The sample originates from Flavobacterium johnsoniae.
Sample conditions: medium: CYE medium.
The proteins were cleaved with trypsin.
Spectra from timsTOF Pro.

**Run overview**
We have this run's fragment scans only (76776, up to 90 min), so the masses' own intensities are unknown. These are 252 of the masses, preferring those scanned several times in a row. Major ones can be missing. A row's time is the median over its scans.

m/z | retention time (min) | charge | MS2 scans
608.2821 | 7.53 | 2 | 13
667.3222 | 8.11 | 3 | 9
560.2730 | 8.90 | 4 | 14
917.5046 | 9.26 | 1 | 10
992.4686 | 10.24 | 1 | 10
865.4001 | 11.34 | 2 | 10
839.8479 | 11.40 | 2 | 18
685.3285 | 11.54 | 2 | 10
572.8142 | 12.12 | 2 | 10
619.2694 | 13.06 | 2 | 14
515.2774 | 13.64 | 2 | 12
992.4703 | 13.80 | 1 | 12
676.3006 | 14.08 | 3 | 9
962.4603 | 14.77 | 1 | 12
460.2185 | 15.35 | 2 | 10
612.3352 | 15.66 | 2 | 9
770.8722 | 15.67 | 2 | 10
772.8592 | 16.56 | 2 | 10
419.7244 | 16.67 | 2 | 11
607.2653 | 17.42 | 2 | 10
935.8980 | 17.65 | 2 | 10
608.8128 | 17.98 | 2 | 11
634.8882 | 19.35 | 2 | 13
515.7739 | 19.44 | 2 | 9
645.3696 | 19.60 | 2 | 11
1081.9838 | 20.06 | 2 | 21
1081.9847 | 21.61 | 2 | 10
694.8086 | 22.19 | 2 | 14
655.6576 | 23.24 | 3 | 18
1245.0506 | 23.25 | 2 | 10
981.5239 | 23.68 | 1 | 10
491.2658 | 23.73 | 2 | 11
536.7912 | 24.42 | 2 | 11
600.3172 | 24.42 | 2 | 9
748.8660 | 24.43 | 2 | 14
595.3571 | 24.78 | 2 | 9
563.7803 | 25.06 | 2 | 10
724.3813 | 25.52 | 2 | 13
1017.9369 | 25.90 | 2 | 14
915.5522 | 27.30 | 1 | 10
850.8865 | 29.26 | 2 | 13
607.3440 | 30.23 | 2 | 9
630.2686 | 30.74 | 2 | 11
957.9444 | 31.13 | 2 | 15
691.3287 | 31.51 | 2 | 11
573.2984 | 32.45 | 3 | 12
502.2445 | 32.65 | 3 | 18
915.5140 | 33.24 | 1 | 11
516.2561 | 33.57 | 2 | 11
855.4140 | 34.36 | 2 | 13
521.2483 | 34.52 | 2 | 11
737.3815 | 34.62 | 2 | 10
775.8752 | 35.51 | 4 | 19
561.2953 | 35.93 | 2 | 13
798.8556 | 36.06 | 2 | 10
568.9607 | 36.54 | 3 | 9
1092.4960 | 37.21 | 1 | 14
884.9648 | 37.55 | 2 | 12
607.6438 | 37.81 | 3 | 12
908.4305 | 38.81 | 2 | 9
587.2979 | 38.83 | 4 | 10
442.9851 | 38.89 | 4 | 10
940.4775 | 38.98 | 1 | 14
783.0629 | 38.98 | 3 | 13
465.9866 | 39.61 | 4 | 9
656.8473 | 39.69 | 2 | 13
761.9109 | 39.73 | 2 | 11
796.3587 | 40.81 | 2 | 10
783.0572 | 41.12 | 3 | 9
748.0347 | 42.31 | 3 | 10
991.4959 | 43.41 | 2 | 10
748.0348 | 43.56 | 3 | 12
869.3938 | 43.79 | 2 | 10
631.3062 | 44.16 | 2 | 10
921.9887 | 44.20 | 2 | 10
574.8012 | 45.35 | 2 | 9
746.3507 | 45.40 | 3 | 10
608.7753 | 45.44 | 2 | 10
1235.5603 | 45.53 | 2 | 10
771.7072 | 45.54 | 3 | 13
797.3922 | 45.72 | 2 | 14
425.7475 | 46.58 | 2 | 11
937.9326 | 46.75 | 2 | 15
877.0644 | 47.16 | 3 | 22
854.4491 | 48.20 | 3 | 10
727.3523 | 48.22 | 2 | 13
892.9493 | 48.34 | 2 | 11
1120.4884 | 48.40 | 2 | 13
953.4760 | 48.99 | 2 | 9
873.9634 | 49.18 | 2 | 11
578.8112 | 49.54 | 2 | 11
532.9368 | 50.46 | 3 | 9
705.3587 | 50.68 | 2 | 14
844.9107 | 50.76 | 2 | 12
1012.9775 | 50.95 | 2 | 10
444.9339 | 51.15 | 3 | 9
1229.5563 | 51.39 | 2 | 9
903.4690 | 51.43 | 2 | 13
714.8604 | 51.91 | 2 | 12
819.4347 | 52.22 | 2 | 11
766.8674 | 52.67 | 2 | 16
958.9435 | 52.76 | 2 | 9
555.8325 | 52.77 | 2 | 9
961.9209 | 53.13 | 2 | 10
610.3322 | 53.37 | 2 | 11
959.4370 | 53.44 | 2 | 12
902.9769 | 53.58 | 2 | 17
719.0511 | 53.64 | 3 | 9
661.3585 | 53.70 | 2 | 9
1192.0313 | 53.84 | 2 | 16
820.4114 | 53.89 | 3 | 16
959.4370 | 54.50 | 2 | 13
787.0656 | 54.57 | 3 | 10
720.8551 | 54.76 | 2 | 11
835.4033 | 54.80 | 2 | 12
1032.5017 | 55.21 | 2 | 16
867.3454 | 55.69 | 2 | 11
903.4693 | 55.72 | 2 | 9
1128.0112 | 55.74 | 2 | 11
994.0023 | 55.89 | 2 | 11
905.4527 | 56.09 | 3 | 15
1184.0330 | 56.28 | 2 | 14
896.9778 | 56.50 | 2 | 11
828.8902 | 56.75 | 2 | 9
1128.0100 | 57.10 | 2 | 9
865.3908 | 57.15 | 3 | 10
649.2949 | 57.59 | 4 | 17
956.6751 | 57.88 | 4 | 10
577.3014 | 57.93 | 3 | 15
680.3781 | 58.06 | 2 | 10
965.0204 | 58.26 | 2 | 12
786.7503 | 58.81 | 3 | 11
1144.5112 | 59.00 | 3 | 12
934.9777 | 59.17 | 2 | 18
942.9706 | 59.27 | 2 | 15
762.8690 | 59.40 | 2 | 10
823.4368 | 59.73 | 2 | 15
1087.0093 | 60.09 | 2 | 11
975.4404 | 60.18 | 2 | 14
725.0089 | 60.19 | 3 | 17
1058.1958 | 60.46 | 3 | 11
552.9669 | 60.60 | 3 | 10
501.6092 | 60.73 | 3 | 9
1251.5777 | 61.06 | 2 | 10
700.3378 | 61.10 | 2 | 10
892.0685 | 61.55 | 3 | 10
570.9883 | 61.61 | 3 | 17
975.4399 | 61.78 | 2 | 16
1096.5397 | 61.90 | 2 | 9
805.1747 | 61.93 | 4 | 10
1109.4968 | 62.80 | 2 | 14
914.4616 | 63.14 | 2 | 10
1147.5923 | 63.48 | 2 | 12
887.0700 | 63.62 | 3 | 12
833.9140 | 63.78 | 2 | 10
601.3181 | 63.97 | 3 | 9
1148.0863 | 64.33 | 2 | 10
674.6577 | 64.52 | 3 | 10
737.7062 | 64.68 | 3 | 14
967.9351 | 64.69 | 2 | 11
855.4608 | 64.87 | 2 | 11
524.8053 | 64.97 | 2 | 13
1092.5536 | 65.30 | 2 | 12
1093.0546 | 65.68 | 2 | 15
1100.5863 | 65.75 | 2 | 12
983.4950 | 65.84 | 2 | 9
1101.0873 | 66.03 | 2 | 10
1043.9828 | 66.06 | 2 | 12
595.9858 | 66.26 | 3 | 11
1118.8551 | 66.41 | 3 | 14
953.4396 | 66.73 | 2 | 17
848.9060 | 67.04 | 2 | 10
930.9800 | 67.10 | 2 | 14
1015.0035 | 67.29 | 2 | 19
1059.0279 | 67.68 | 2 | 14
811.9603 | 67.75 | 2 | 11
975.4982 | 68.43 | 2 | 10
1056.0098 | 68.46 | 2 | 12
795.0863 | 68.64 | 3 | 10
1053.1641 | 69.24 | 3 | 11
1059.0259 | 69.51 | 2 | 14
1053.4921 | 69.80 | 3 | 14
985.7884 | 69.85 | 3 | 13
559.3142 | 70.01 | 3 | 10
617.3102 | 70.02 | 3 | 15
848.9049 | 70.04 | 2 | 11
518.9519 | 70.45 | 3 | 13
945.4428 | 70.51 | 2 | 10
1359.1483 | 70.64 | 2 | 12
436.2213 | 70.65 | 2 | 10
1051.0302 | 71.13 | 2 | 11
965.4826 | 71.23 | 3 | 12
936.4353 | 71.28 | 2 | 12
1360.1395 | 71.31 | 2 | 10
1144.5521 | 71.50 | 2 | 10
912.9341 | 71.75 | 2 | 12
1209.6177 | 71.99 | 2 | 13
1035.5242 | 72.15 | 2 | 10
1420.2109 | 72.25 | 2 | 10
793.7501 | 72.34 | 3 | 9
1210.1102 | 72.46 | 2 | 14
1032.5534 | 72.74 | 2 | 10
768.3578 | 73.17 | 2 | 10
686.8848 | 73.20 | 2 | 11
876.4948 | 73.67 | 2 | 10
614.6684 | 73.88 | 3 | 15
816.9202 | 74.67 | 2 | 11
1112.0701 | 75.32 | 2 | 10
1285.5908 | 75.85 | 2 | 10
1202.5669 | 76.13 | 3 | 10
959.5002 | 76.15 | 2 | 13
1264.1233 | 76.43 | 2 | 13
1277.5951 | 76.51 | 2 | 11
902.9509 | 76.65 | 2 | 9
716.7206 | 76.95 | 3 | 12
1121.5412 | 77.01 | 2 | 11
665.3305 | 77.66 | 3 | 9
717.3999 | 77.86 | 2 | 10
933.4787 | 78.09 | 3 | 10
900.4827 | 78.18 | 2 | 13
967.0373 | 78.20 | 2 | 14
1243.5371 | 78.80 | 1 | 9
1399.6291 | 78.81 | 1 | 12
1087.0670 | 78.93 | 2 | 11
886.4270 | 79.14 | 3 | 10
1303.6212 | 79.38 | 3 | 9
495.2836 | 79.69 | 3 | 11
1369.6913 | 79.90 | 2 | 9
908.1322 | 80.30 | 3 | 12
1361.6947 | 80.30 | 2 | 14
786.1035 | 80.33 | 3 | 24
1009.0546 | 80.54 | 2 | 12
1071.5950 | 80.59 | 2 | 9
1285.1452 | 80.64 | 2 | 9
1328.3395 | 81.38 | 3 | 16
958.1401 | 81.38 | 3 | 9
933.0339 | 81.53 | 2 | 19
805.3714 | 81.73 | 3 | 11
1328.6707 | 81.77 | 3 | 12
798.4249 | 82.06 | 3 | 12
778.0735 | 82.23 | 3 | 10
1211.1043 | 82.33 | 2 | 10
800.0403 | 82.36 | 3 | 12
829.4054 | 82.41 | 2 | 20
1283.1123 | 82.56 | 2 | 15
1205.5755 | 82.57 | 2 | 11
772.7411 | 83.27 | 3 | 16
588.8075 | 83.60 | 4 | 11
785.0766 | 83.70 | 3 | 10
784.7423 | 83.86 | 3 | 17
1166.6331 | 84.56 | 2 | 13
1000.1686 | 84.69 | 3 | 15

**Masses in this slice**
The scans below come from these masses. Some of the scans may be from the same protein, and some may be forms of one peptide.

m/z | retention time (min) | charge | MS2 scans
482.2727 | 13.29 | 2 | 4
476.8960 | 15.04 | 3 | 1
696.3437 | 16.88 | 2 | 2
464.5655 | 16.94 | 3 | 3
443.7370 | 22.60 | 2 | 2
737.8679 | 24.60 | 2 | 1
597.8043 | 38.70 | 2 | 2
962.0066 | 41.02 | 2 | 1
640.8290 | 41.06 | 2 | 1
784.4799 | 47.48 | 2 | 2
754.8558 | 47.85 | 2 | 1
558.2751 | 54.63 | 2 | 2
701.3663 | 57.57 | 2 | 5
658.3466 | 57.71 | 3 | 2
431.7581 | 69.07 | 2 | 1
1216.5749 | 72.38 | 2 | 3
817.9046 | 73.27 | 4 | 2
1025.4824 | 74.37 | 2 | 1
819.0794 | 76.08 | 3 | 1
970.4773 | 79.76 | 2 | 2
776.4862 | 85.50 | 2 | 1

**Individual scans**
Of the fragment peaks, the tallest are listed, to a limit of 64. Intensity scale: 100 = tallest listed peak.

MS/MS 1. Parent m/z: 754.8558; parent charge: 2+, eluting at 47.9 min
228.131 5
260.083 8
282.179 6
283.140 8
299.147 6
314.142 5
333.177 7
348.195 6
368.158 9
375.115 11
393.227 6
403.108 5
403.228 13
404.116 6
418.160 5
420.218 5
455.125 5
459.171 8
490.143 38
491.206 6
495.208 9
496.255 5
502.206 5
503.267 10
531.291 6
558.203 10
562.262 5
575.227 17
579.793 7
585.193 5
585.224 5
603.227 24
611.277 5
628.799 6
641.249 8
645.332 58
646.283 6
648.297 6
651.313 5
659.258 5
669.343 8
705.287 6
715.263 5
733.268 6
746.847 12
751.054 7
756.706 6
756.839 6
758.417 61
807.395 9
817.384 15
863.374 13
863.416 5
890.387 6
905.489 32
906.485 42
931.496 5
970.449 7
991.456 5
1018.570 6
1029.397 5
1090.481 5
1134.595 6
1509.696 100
Sequence: SGDDDLFINQAANK as its M+1 isotope [90%]
Protein: Glycosyltransferase, catalytic subunit of cellulose synthase and poly-beta-1,6-N-acetylglucosamine synthase (SAMN05444388_103204, A0A1M7DM90)
Fragment ions:
| m/z | ion |
|---|---|
| 403.228 | y4 |
| 531.291 | y5 |
| 645.332 | y6 |
| 758.417 | y7 |
| 905.489 | y8 |
| 1018.570 | y9 |
| 375.115 | b4 |
| 490.143 | b5 |
| 603.227 | b6 |
| 863.374 | b8 |
| 403.108 | GDDD internal |
| 459.171 | DDDL internal |
| 906.485 | y8 13C |

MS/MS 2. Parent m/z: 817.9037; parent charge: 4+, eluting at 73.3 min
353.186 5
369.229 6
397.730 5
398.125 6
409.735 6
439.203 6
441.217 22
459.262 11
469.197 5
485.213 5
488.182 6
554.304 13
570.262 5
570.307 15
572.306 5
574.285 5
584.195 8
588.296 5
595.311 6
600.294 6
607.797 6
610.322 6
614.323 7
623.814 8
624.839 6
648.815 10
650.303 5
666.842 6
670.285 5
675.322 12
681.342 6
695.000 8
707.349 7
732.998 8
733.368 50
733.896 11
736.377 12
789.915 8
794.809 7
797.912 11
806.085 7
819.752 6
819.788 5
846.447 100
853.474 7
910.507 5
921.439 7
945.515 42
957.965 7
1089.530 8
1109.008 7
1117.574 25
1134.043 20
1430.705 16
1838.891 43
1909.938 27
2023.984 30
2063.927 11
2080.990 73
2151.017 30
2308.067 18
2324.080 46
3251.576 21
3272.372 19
Sequence: IAHTFYLVGDAGNADEEQAQQTLELLHER [90%]
Protein: Metallophosphoesterase (Fjoh_4929, A5FA43)
Fragment ions:
| m/z | ion |
|---|---|
| 441.217 | y3 |
| 554.304 | y4 |
| 797.912 | y13^2 |
| 1838.891 | y15 |
| 1909.938 | y16 |
| 2023.984 | y17 |
| 675.322 | y17^3 |
| 2080.990 | y18 |
| 1134.043 | y20^2 |
| 2324.080 | y21 |
| 570.307 | b5 |
| 733.368 | b6 |
| 846.447 | b7 |
| 945.515 | b8 |
| 1117.574 | b10 |
| 1430.705 | b14 |
| 624.839 | y10-H2O^2 |
| 2063.927 | y18-NH3 |
| 614.323 | b12-H2O^2 |
| 707.349 | b14-NH3^2 |

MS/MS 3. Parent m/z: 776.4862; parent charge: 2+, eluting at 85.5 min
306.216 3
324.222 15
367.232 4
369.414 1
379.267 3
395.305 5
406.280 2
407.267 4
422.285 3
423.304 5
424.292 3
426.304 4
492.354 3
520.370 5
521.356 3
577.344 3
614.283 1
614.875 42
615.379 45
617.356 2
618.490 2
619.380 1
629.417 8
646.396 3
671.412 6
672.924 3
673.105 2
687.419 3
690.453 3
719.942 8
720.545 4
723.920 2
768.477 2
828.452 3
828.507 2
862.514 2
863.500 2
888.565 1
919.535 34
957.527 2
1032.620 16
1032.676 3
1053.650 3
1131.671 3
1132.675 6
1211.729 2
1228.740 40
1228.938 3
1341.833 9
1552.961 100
Sequence: IPLPVIGSFINLLR [99%]
Protein: Metallophosphoesterase (Fjoh_4929, A5FA43)
Fragment ions:
| m/z | ion |
|---|---|
| 862.514 | y7 |
| 919.535 | y8 |
| 1032.620 | y9 |
| 1228.740 | y11 |
| 614.875 | y11^2 |
| 1341.833 | y12 |
| 671.412 | y12^2 |
| 719.942 | y13^2 |
| 690.453 | b7 |
| 306.216 | b3-H2O |
| 367.232 | PVIG internal |
| 407.267 | PLPV internal |
| 615.379 | y11^2 13C |

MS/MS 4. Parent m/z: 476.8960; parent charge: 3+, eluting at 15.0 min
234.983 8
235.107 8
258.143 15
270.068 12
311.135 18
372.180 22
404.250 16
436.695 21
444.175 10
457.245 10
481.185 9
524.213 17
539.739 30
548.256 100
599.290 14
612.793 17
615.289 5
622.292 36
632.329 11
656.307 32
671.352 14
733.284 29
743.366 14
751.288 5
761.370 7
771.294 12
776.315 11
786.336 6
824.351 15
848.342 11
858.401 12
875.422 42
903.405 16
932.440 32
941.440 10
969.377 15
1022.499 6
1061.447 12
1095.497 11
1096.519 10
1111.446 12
Sequence: VSFYGNENNKEK [99%]
Protein: Metallophosphoesterase (Fjoh_4929, A5FA43)
Fragment ions:
| m/z | ion |
|---|---|
| 404.250 | y3 |
| 632.329 | y5 |
| 761.370 | y6 |
| 875.422 | y7 |
| 932.440 | y8 |
| 1095.497 | y9 |
| 548.256 | y9^2 |
| 258.143 | y2-H2O |
| 743.366 | y6-H2O |
| 858.401 | y7-NH3 |
| 539.739 | y9-NH3^2 |
| 612.793 | y10-H2O^2 |
| 656.307 | y11-H2O^2 |
| 235.107 | SF internal |
| 311.135 | FY internal |

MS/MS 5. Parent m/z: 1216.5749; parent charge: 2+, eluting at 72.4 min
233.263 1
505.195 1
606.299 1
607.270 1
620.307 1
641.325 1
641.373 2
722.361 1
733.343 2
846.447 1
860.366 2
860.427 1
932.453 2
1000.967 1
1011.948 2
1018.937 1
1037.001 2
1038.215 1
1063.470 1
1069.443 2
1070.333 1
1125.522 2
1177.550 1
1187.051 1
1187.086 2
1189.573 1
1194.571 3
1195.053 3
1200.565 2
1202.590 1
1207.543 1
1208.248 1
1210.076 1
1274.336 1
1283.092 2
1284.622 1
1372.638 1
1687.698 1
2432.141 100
Sequence: AILNNN[Deamidated]YEFYQGASLGGDTDLR [25%] or AILNN[Deamidated]NYEFYQGASLGGDTDLR [15%] or AILN[Deamidated]NNYEFYQGASLGGDTDLR [15%]
Protein: Metallophosphoesterase (Fjoh_4929, A5FA43), if the peptide is right
Fragment ions (first sequence):
| m/z | ion |
|---|---|
| 733.343 | y7 |
| 846.447 | y8 |
| 1189.573 | y12 |
| 641.325 | b6 |
| 1063.470 | b9-NH3 |
| 1207.543 | parent-H2O^2 |
| 2432.141 | parent |

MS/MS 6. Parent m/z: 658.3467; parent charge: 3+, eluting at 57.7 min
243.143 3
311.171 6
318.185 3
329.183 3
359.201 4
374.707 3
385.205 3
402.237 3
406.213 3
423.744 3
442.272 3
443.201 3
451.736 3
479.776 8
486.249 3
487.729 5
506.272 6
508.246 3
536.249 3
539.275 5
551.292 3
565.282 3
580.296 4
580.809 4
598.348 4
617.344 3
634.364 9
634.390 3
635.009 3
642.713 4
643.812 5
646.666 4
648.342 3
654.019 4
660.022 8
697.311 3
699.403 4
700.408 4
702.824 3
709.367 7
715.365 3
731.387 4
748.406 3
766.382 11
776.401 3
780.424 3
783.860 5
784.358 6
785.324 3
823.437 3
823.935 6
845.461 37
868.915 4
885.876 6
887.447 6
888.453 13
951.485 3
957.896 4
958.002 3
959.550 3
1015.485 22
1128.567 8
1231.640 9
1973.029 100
Sequence: AKEINWASDIPNKFPSR [99%]
Protein: Metallophosphoesterase (Fjoh_4929, A5FA43)
Fragment ions:
| m/z | ion |
|---|---|
| 359.201 | y3 |
| 506.272 | y4 |
| 634.364 | y5 |
| 748.406 | y6 |
| 374.707 | y6^2 |
| 845.461 | y7 |
| 479.776 | y8^2 |
| 580.809 | y10^2 |
| 1231.640 | y11 |
| 709.367 | y12^2 |
| 766.382 | y13^2 |
| 887.447 | y15^2 |
| 951.485 | y16^2 |
| 329.183 | b3 |
| 442.272 | b4 |
| 1015.485 | b9 |
| 508.246 | b9^2 |
| 1128.567 | b10 |
| 617.344 | y5-NH3 |
| 731.387 | y6-NH3 |
| 311.171 | b3-H2O |
| 539.275 | b5-NH3 |
| 1973.029 | parent |

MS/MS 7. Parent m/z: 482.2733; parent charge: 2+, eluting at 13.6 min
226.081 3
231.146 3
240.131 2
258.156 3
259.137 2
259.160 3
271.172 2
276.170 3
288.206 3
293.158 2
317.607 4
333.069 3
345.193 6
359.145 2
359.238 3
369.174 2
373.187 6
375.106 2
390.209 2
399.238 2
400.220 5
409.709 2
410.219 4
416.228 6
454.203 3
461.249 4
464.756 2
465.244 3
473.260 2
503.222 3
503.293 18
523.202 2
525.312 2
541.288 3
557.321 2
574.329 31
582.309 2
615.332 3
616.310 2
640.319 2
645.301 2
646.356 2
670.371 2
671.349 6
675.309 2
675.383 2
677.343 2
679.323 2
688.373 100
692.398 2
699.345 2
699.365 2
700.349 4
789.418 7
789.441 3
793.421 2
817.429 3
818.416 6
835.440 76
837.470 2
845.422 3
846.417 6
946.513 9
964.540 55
Sequence: KFNASGAIR [99%]
Protein: Metallophosphoesterase (Fjoh_4929, A5FA43)
Fragment ions:
| m/z | ion |
|---|---|
| 288.206 | y2 |
| 359.238 | y3 |
| 503.293 | y5 |
| 574.329 | y6 |
| 688.373 | y7 |
| 835.440 | y8 |
| 276.170 | b2 |
| 390.209 | b3 |
| 461.249 | b4 |
| 789.418 | b8 |
| 271.172 | y2-NH3 |
| 399.238 | y4-NH3 |
| 670.371 | y7-H2O |
| 671.349 | y7-NH3 |
| 817.429 | y8-H2O |
| 818.416 | y8-NH3 |
| 409.709 | y8-NH3^2 |
| 258.156 | b2-H2O |
| 373.187 | b3-NH3 |
| 473.260 | parent-H2O^2 |

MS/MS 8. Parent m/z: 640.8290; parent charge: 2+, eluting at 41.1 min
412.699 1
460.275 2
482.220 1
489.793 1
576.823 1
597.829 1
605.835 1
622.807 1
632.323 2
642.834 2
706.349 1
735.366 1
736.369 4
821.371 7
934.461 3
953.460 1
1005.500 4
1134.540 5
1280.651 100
Sequence: no confident match

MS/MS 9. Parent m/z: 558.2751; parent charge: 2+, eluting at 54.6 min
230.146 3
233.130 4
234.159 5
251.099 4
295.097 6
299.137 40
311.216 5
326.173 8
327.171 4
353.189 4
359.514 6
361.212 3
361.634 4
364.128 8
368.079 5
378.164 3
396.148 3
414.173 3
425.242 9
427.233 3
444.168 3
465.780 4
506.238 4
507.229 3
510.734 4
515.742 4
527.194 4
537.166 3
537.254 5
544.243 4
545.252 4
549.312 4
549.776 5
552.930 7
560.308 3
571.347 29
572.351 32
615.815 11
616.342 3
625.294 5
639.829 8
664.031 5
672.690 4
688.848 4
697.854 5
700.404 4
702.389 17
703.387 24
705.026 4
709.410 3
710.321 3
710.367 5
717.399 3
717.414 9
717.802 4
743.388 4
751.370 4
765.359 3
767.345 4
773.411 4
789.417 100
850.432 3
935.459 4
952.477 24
Sequence: YYSMPIDVK [99%]
Protein: Metallophosphoesterase (Fjoh_4929, A5FA43)
Fragment ions:
| m/z | ion |
|---|---|
| 361.212 | y3 |
| 571.347 | y5 |
| 702.389 | y6 |
| 789.417 | y7 |
| 952.477 | y8 |
| 414.173 | b3 |
| 935.459 | y8-NH3 |
| 396.148 | b3-H2O |
| 527.194 | b4-H2O |
| 299.137 | a2 |
| 326.173 | PID internal |
| 425.242 | PIDV internal |

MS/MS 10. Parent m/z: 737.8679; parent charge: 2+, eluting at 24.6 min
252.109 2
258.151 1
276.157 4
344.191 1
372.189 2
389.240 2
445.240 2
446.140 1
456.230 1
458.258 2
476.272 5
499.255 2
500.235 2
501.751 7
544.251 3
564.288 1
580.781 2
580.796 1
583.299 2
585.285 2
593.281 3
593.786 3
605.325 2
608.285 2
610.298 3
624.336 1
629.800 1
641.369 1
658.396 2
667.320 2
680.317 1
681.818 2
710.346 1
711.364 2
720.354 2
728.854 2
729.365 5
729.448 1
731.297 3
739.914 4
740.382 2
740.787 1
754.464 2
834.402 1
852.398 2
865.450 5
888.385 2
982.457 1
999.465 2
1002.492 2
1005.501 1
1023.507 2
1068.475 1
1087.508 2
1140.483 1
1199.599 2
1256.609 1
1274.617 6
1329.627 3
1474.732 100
Sequence: LSNGTHGGQFSLEK [99%]
Protein: Metallophosphoesterase (Fjoh_4929, A5FA43)
Fragment ions:
| m/z | ion |
|---|---|
| 276.157 | y2 |
| 389.240 | y3 |
| 476.272 | y4 |
| 865.450 | y8 |
| 1002.492 | y9 |
| 501.751 | y9^2 |
| 580.781 | y11^2 |
| 1274.617 | y12 |
| 372.189 | b4 |
| 610.298 | b6 |
| 667.320 | b7 |
| 852.398 | b9 |
| 999.465 | b10 |
| 500.235 | b10^2 |
| 1199.599 | b12 |
| 458.258 | y4-H2O |
| 605.325 | y5-H2O |
| 1256.609 | y12-H2O |
| 834.402 | b9-H2O |
| 982.457 | b10-NH3 |
| 1068.475 | b11-H2O |
| 344.191 | a4 |
| 728.854 | parent-H2O^2 |
| 729.365 | parent-NH3^2 |
| 1474.732 | parent |
| 252.109 | HGG internal |

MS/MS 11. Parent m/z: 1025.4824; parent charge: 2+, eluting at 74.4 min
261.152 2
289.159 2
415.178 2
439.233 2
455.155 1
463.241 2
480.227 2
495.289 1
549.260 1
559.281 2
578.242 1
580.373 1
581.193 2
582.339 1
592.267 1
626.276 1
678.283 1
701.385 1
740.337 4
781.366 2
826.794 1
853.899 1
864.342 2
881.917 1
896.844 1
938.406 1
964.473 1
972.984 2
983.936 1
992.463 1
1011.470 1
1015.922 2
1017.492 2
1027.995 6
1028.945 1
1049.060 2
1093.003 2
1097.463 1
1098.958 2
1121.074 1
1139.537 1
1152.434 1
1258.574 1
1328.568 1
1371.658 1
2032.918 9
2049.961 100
Sequence: unassigned

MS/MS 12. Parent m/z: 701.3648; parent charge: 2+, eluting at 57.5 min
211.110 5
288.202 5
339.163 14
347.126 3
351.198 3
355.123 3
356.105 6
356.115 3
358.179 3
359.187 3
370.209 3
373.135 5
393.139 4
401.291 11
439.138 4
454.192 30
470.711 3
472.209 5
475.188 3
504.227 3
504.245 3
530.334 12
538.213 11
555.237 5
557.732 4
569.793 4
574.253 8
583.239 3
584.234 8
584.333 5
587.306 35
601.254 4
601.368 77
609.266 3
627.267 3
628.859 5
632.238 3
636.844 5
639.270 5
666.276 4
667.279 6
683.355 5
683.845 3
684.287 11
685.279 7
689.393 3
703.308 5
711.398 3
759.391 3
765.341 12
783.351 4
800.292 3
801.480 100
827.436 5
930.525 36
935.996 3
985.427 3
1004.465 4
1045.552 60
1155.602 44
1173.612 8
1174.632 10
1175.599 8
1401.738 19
Sequence: EVQDETVAEIIR [99%]
Protein: Metallophosphoesterase (Fjoh_4929, A5FA43)
Fragment ions:
| m/z | ion |
|---|---|
| 288.202 | y2 |
| 401.291 | y3 |
| 530.334 | y4 |
| 601.368 | y5 |
| 801.480 | y7 |
| 930.525 | y8 |
| 1045.552 | y9 |
| 1173.612 | y10 |
| 587.306 | y10^2 |
| 636.844 | y11^2 |
| 472.209 | b4 |
| 601.254 | b5 |
| 584.333 | y5-NH3 |
| 1155.602 | y10-H2O |
| 211.110 | b2-H2O |
| 339.163 | b3-H2O |
| 454.192 | b4-H2O |
| 583.239 | b5-H2O |
| 684.287 | b6-H2O |
| 685.279 | b6-NH3 |
| 783.351 | b7-H2O |
| 355.123 | QDE-H2O internal |
| 373.135 | QDE internal |

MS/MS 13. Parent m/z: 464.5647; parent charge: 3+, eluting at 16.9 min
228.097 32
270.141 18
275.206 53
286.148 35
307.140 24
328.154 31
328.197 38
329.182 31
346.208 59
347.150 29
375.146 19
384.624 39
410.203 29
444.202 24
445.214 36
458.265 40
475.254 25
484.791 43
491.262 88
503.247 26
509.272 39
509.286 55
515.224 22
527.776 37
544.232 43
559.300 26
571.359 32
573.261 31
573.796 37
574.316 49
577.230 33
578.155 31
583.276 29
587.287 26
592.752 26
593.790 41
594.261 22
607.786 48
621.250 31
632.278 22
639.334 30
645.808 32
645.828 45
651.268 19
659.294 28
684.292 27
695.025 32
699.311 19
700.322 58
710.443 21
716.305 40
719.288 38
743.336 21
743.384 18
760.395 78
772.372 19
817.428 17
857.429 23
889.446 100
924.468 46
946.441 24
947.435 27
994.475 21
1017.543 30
Sequence: TSGEKEWVEQAK [99%]
Protein: Metallophosphoesterase (Fjoh_4929, A5FA43)
Fragment ions:
| m/z | ion |
|---|---|
| 346.208 | y3 |
| 475.254 | y4 |
| 574.316 | y5 |
| 760.395 | y6 |
| 889.446 | y7 |
| 1017.543 | y8 |
| 509.272 | y8^2 |
| 573.796 | y9^2 |
| 645.828 | y11^2 |
| 375.146 | b4 |
| 503.247 | b5 |
| 632.278 | b6 |
| 328.197 | y3-H2O |
| 329.182 | y3-NH3 |
| 743.384 | y6-NH3 |
| 593.790 | y10-NH3^2 |
| 228.097 | b3-H2O |
| 515.224 | b9-NH3^2 |

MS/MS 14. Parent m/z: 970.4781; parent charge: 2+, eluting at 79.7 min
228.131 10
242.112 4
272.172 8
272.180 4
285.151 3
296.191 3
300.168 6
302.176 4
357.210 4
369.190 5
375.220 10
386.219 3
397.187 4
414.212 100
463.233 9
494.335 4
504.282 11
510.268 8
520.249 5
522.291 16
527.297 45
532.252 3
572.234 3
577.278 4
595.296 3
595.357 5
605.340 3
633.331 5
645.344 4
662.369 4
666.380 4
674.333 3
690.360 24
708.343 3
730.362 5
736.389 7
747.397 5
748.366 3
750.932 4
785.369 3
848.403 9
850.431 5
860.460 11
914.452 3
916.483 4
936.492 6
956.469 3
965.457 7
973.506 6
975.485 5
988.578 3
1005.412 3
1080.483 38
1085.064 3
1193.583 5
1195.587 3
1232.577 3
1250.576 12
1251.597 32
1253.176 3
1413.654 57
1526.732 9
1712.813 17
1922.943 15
Sequence: NLWIYGLDDNDVFEVK [99%]
Protein: Metallophosphoesterase (Fjoh_4929, A5FA43)
Fragment ions:
| m/z | ion |
|---|---|
| 375.220 | y3 |
| 522.291 | y4 |
| 736.389 | y6 |
| 850.431 | y7 |
| 965.457 | y8 |
| 1080.483 | y9 |
| 1193.583 | y10 |
| 1250.576 | y11 |
| 1413.654 | y12 |
| 1526.732 | y13 |
| 1712.813 | y14 |
| 228.131 | b2 |
| 414.212 | b3 |
| 527.297 | b4 |
| 690.360 | b5 |
| 860.460 | b7 |
| 975.485 | b8 |
| 357.210 | y3-H2O |
| 504.282 | y4-H2O |
| 1232.577 | y11-H2O |
| 848.403 | y14-NH3^2 |
| 397.187 | b3-NH3 |
| 510.268 | b4-NH3 |
| 730.362 | b6-NH3 |
| 386.219 | a3 |
| 662.369 | a5 |
| 300.168 | LW internal |
| 463.233 | WIY internal |

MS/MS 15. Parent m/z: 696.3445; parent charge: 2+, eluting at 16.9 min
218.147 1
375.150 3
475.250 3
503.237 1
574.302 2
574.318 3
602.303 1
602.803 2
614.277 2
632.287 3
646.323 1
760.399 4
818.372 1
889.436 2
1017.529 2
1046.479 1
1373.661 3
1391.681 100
The same neutral mass as scan 13, at another charge and at about the same time. Shared peaks include that scan's b4, b5, b6, y4, y5, y6, y7 and y8.
Sequence: TSGEKEWVEQAK [99%]
Protein: Metallophosphoesterase (Fjoh_4929, A5FA43)
Fragment ions:
| m/z | ion |
|---|---|
| 218.147 | y2 |
| 475.250 | y4 |
| 574.318 | y5 |
| 760.399 | y6 |
| 889.436 | y7 |
| 1017.529 | y8 |
| 602.303 | y10^2 |
| 375.150 | b4 |
| 503.237 | b5 |
| 632.287 | b6 |
| 818.372 | b7 |
| 1046.479 | b9 |
| 614.277 | b6-H2O |
| 1391.681 | parent |

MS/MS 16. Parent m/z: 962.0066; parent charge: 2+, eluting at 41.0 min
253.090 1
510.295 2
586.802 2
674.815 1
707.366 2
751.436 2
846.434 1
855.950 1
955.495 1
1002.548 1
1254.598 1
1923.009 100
Sequence: NVIVVSGHDHNLQYISK [90%]
Protein: Metallophosphoesterase (Fjoh_4929, A5FA43)
Fragment ions:
| m/z | ion |
|---|---|
| 510.295 | y4 |
| 751.436 | y6 |
| 1002.548 | y8 |
| 1254.598 | y10 |
| 586.802 | b11^2 |
| 707.366 | b13^2 |
| 846.434 | y15-H2O^2 |
| 1923.009 | parent |

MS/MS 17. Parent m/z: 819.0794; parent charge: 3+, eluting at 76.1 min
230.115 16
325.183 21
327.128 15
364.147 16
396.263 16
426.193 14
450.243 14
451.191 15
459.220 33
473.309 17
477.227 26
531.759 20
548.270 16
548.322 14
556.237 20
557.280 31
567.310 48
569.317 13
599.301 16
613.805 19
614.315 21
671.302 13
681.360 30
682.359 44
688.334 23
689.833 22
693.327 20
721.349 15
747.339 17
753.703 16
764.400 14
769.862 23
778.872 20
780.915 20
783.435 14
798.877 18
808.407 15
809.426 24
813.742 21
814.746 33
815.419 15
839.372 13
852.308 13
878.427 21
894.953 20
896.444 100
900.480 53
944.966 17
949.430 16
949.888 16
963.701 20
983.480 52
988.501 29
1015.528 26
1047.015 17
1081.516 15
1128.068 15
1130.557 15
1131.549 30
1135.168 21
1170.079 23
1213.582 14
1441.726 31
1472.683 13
Sequence: FIDTPNIVNPDVFSSQNYGSLK [90%]
Protein: Metallophosphoesterase (Fjoh_4929, A5FA43)
Fragment ions:
| m/z | ion |
|---|---|
| 567.310 | y5 |
| 681.360 | y6 |
| 809.426 | y7 |
| 896.444 | y8 |
| 983.480 | y9 |
| 1130.557 | y10 |
| 721.349 | y13^2 |
| 477.227 | b4 |
| 688.334 | b6 |
| 900.480 | b8 |
| 878.427 | y8-H2O |
| 769.862 | y14-NH3^2 |
| 459.220 | b4-H2O |
| 671.302 | b6-NH3 |
| 327.128 | NPD internal |

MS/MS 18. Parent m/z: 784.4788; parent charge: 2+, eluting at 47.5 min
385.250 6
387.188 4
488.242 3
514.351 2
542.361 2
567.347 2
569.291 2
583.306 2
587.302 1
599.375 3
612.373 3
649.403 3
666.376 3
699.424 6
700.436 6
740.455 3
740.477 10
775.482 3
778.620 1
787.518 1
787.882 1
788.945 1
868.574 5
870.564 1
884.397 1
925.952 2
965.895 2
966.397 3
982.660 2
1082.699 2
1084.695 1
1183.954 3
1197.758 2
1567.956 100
Sequence: VATVDTLKGGLKPIR [99%]
Protein: Metallophosphoesterase (Fjoh_4929, A5FA43)
Fragment ions:
| m/z | ion |
|---|---|
| 385.250 | y3 |
| 740.477 | y7 |
| 868.574 | y8 |
| 1082.699 | y10 |
| 599.375 | y11^2 |
| 699.424 | y13^2 |
| 587.302 | b6 |
| 569.291 | b6-H2O |
| 775.482 | parent-H2O^2 |
| 1567.956 | parent |

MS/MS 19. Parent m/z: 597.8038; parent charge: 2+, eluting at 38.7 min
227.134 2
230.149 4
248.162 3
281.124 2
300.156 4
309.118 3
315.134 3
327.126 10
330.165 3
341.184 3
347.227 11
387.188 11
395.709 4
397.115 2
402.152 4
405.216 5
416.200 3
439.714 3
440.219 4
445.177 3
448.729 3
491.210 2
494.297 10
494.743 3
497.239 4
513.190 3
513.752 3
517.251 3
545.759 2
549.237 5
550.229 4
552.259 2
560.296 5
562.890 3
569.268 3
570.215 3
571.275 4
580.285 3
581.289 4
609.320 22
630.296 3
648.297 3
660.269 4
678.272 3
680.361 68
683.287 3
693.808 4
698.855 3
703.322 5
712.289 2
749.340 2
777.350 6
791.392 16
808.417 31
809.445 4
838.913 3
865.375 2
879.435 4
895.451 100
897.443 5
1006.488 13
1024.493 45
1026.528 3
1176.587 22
Sequence: GLESQADFVTK [99%]
Protein: Metallophosphoesterase (Fjoh_4929, A5FA43)
Fragment ions:
| m/z | ion |
|---|---|
| 248.162 | y2 |
| 347.227 | y3 |
| 494.297 | y4 |
| 609.320 | y5 |
| 680.361 | y6 |
| 808.417 | y7 |
| 895.451 | y8 |
| 1024.493 | y9 |
| 300.156 | b3 |
| 387.188 | b4 |
| 230.149 | y2-H2O |
| 791.392 | y7-NH3 |
| 395.709 | y7-H2O^2 |
| 439.714 | y8-NH3^2 |
| 1006.488 | y9-H2O |
| 560.296 | y10-H2O^2 |
| 497.239 | b5-H2O |
| 683.287 | b7-H2O |
| 330.165 | LES internal |

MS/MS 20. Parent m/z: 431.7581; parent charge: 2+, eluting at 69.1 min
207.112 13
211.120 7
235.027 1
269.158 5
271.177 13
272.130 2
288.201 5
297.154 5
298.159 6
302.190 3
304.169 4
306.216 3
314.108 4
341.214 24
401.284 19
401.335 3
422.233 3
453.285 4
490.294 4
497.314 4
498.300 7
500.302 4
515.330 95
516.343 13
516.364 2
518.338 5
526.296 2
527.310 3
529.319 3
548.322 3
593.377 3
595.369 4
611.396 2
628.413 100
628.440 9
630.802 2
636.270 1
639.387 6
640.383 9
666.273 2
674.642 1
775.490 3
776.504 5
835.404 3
Sequence: SFINLLR [90%]
Protein: Metallophosphoesterase (Fjoh_4929, A5FA43)
Fragment ions:
| m/z | ion |
|---|---|
| 288.201 | y2 |
| 401.284 | y3 |
| 515.330 | y4 |
| 628.413 | y5 |
| 775.490 | y6 |
| 271.177 | y2-NH3 |
| 498.300 | y4-NH3 |
| 611.396 | y5-NH3 |
| 207.112 | a2 |

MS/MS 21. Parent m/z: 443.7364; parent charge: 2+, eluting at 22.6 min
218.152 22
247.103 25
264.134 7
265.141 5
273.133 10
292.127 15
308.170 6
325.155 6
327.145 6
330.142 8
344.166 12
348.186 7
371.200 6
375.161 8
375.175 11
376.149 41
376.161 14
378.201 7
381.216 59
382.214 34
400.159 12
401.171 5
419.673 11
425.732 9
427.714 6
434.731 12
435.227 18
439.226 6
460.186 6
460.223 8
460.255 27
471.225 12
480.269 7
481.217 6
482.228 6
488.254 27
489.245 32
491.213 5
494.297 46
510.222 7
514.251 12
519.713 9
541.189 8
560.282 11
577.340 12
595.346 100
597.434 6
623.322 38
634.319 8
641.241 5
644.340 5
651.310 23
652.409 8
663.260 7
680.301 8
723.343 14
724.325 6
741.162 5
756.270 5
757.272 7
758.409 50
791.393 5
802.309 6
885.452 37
Sequence: QYTIYAK [98%]
Protein: Metallophosphoesterase (Fjoh_4929, A5FA43)
Fragment ions:
| m/z | ion |
|---|---|
| 218.152 | y2 |
| 381.216 | y3 |
| 494.297 | y4 |
| 595.346 | y5 |
| 758.409 | y6 |
| 292.127 | b2 |
| 577.340 | y5-H2O |
| 371.200 | y6-NH3^2 |
| 375.161 | b3-H2O |
| 376.149 | b3-NH3 |
| 488.254 | b4-H2O |
| 651.310 | b5-H2O |
| 723.343 | b6-NH3 |
| 264.134 | a2 |
| 434.731 | parent-H2O^2 |
| 435.227 | parent-NH3^2 |
| 378.201 | YTI internal |

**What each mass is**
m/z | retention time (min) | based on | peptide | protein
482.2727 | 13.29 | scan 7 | KFNASGAIR | Metallophosphoesterase (A5FA43)
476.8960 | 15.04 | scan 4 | VSFYGNENNKEK | Metallophosphoesterase (A5FA43)
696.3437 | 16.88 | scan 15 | TSGEKEWVEQAK | Metallophosphoesterase (A5FA43)
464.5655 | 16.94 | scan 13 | TSGEKEWVEQAK | Metallophosphoesterase (A5FA43)
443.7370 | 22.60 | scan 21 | QYTIYAK | Metallophosphoesterase (A5FA43)
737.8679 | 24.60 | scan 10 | LSNGTHGGQFSLEK | Metallophosphoesterase (A5FA43)
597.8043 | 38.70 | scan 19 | GLESQADFVTK | Metallophosphoesterase (A5FA43)
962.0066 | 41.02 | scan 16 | NVIVVSGHDHNLQYISK | Metallophosphoesterase (A5FA43)
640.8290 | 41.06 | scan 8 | no label | -
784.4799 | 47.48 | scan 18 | VATVDTLKGGLKPIR | Metallophosphoesterase (A5FA43)
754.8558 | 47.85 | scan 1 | SGDDDLFINQAANK as its M+1 isotope | Glycosyltransferase, catalytic subunit of cellulose synthase and poly-beta-1,6-N-acetylglucosamine synthase (A0A1M7DM90)
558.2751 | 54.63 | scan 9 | YYSMPIDVK | Metallophosphoesterase (A5FA43)
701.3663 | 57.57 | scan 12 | EVQDETVAEIIR | Metallophosphoesterase (A5FA43)
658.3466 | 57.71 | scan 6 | AKEINWASDIPNKFPSR | Metallophosphoesterase (A5FA43)
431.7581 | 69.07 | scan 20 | SFINLLR | Metallophosphoesterase (A5FA43)
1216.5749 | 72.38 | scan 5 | AILNNN[Deamidated]YEFYQGASLGGDTDLR (only a guess) | Metallophosphoesterase (A5FA43), if the peptide is right
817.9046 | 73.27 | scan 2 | IAHTFYLVGDAGNADEEQAQQTLELLHER | Metallophosphoesterase (A5FA43)
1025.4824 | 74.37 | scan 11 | no label | -
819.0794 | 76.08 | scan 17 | FIDTPNIVNPDVFSSQNYGSLK | Metallophosphoesterase (A5FA43)
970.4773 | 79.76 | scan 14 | NLWIYGLDDNDVFEVK | Metallophosphoesterase (A5FA43)
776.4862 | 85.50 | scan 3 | IPLPVIGSFINLLR | Metallophosphoesterase (A5FA43)

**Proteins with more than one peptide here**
- Scans 2, 3, 4, 6, 7, 9, 10, 12, 13, 14, 15, 16, 17, 18, 19, 20 and 21: 16 peptides of Metallophosphoesterase (Fjoh_4929, A5FA43). These scans cover residues 54-82, 149-159, 241-254, 263-276, 290-296, 307-323, 368-379, 389-405, 433-456, 700-711, 732-743, 815-830, 1004-1012 and 1039-1060 of its 1243 residues. Scan 5 may belong here too.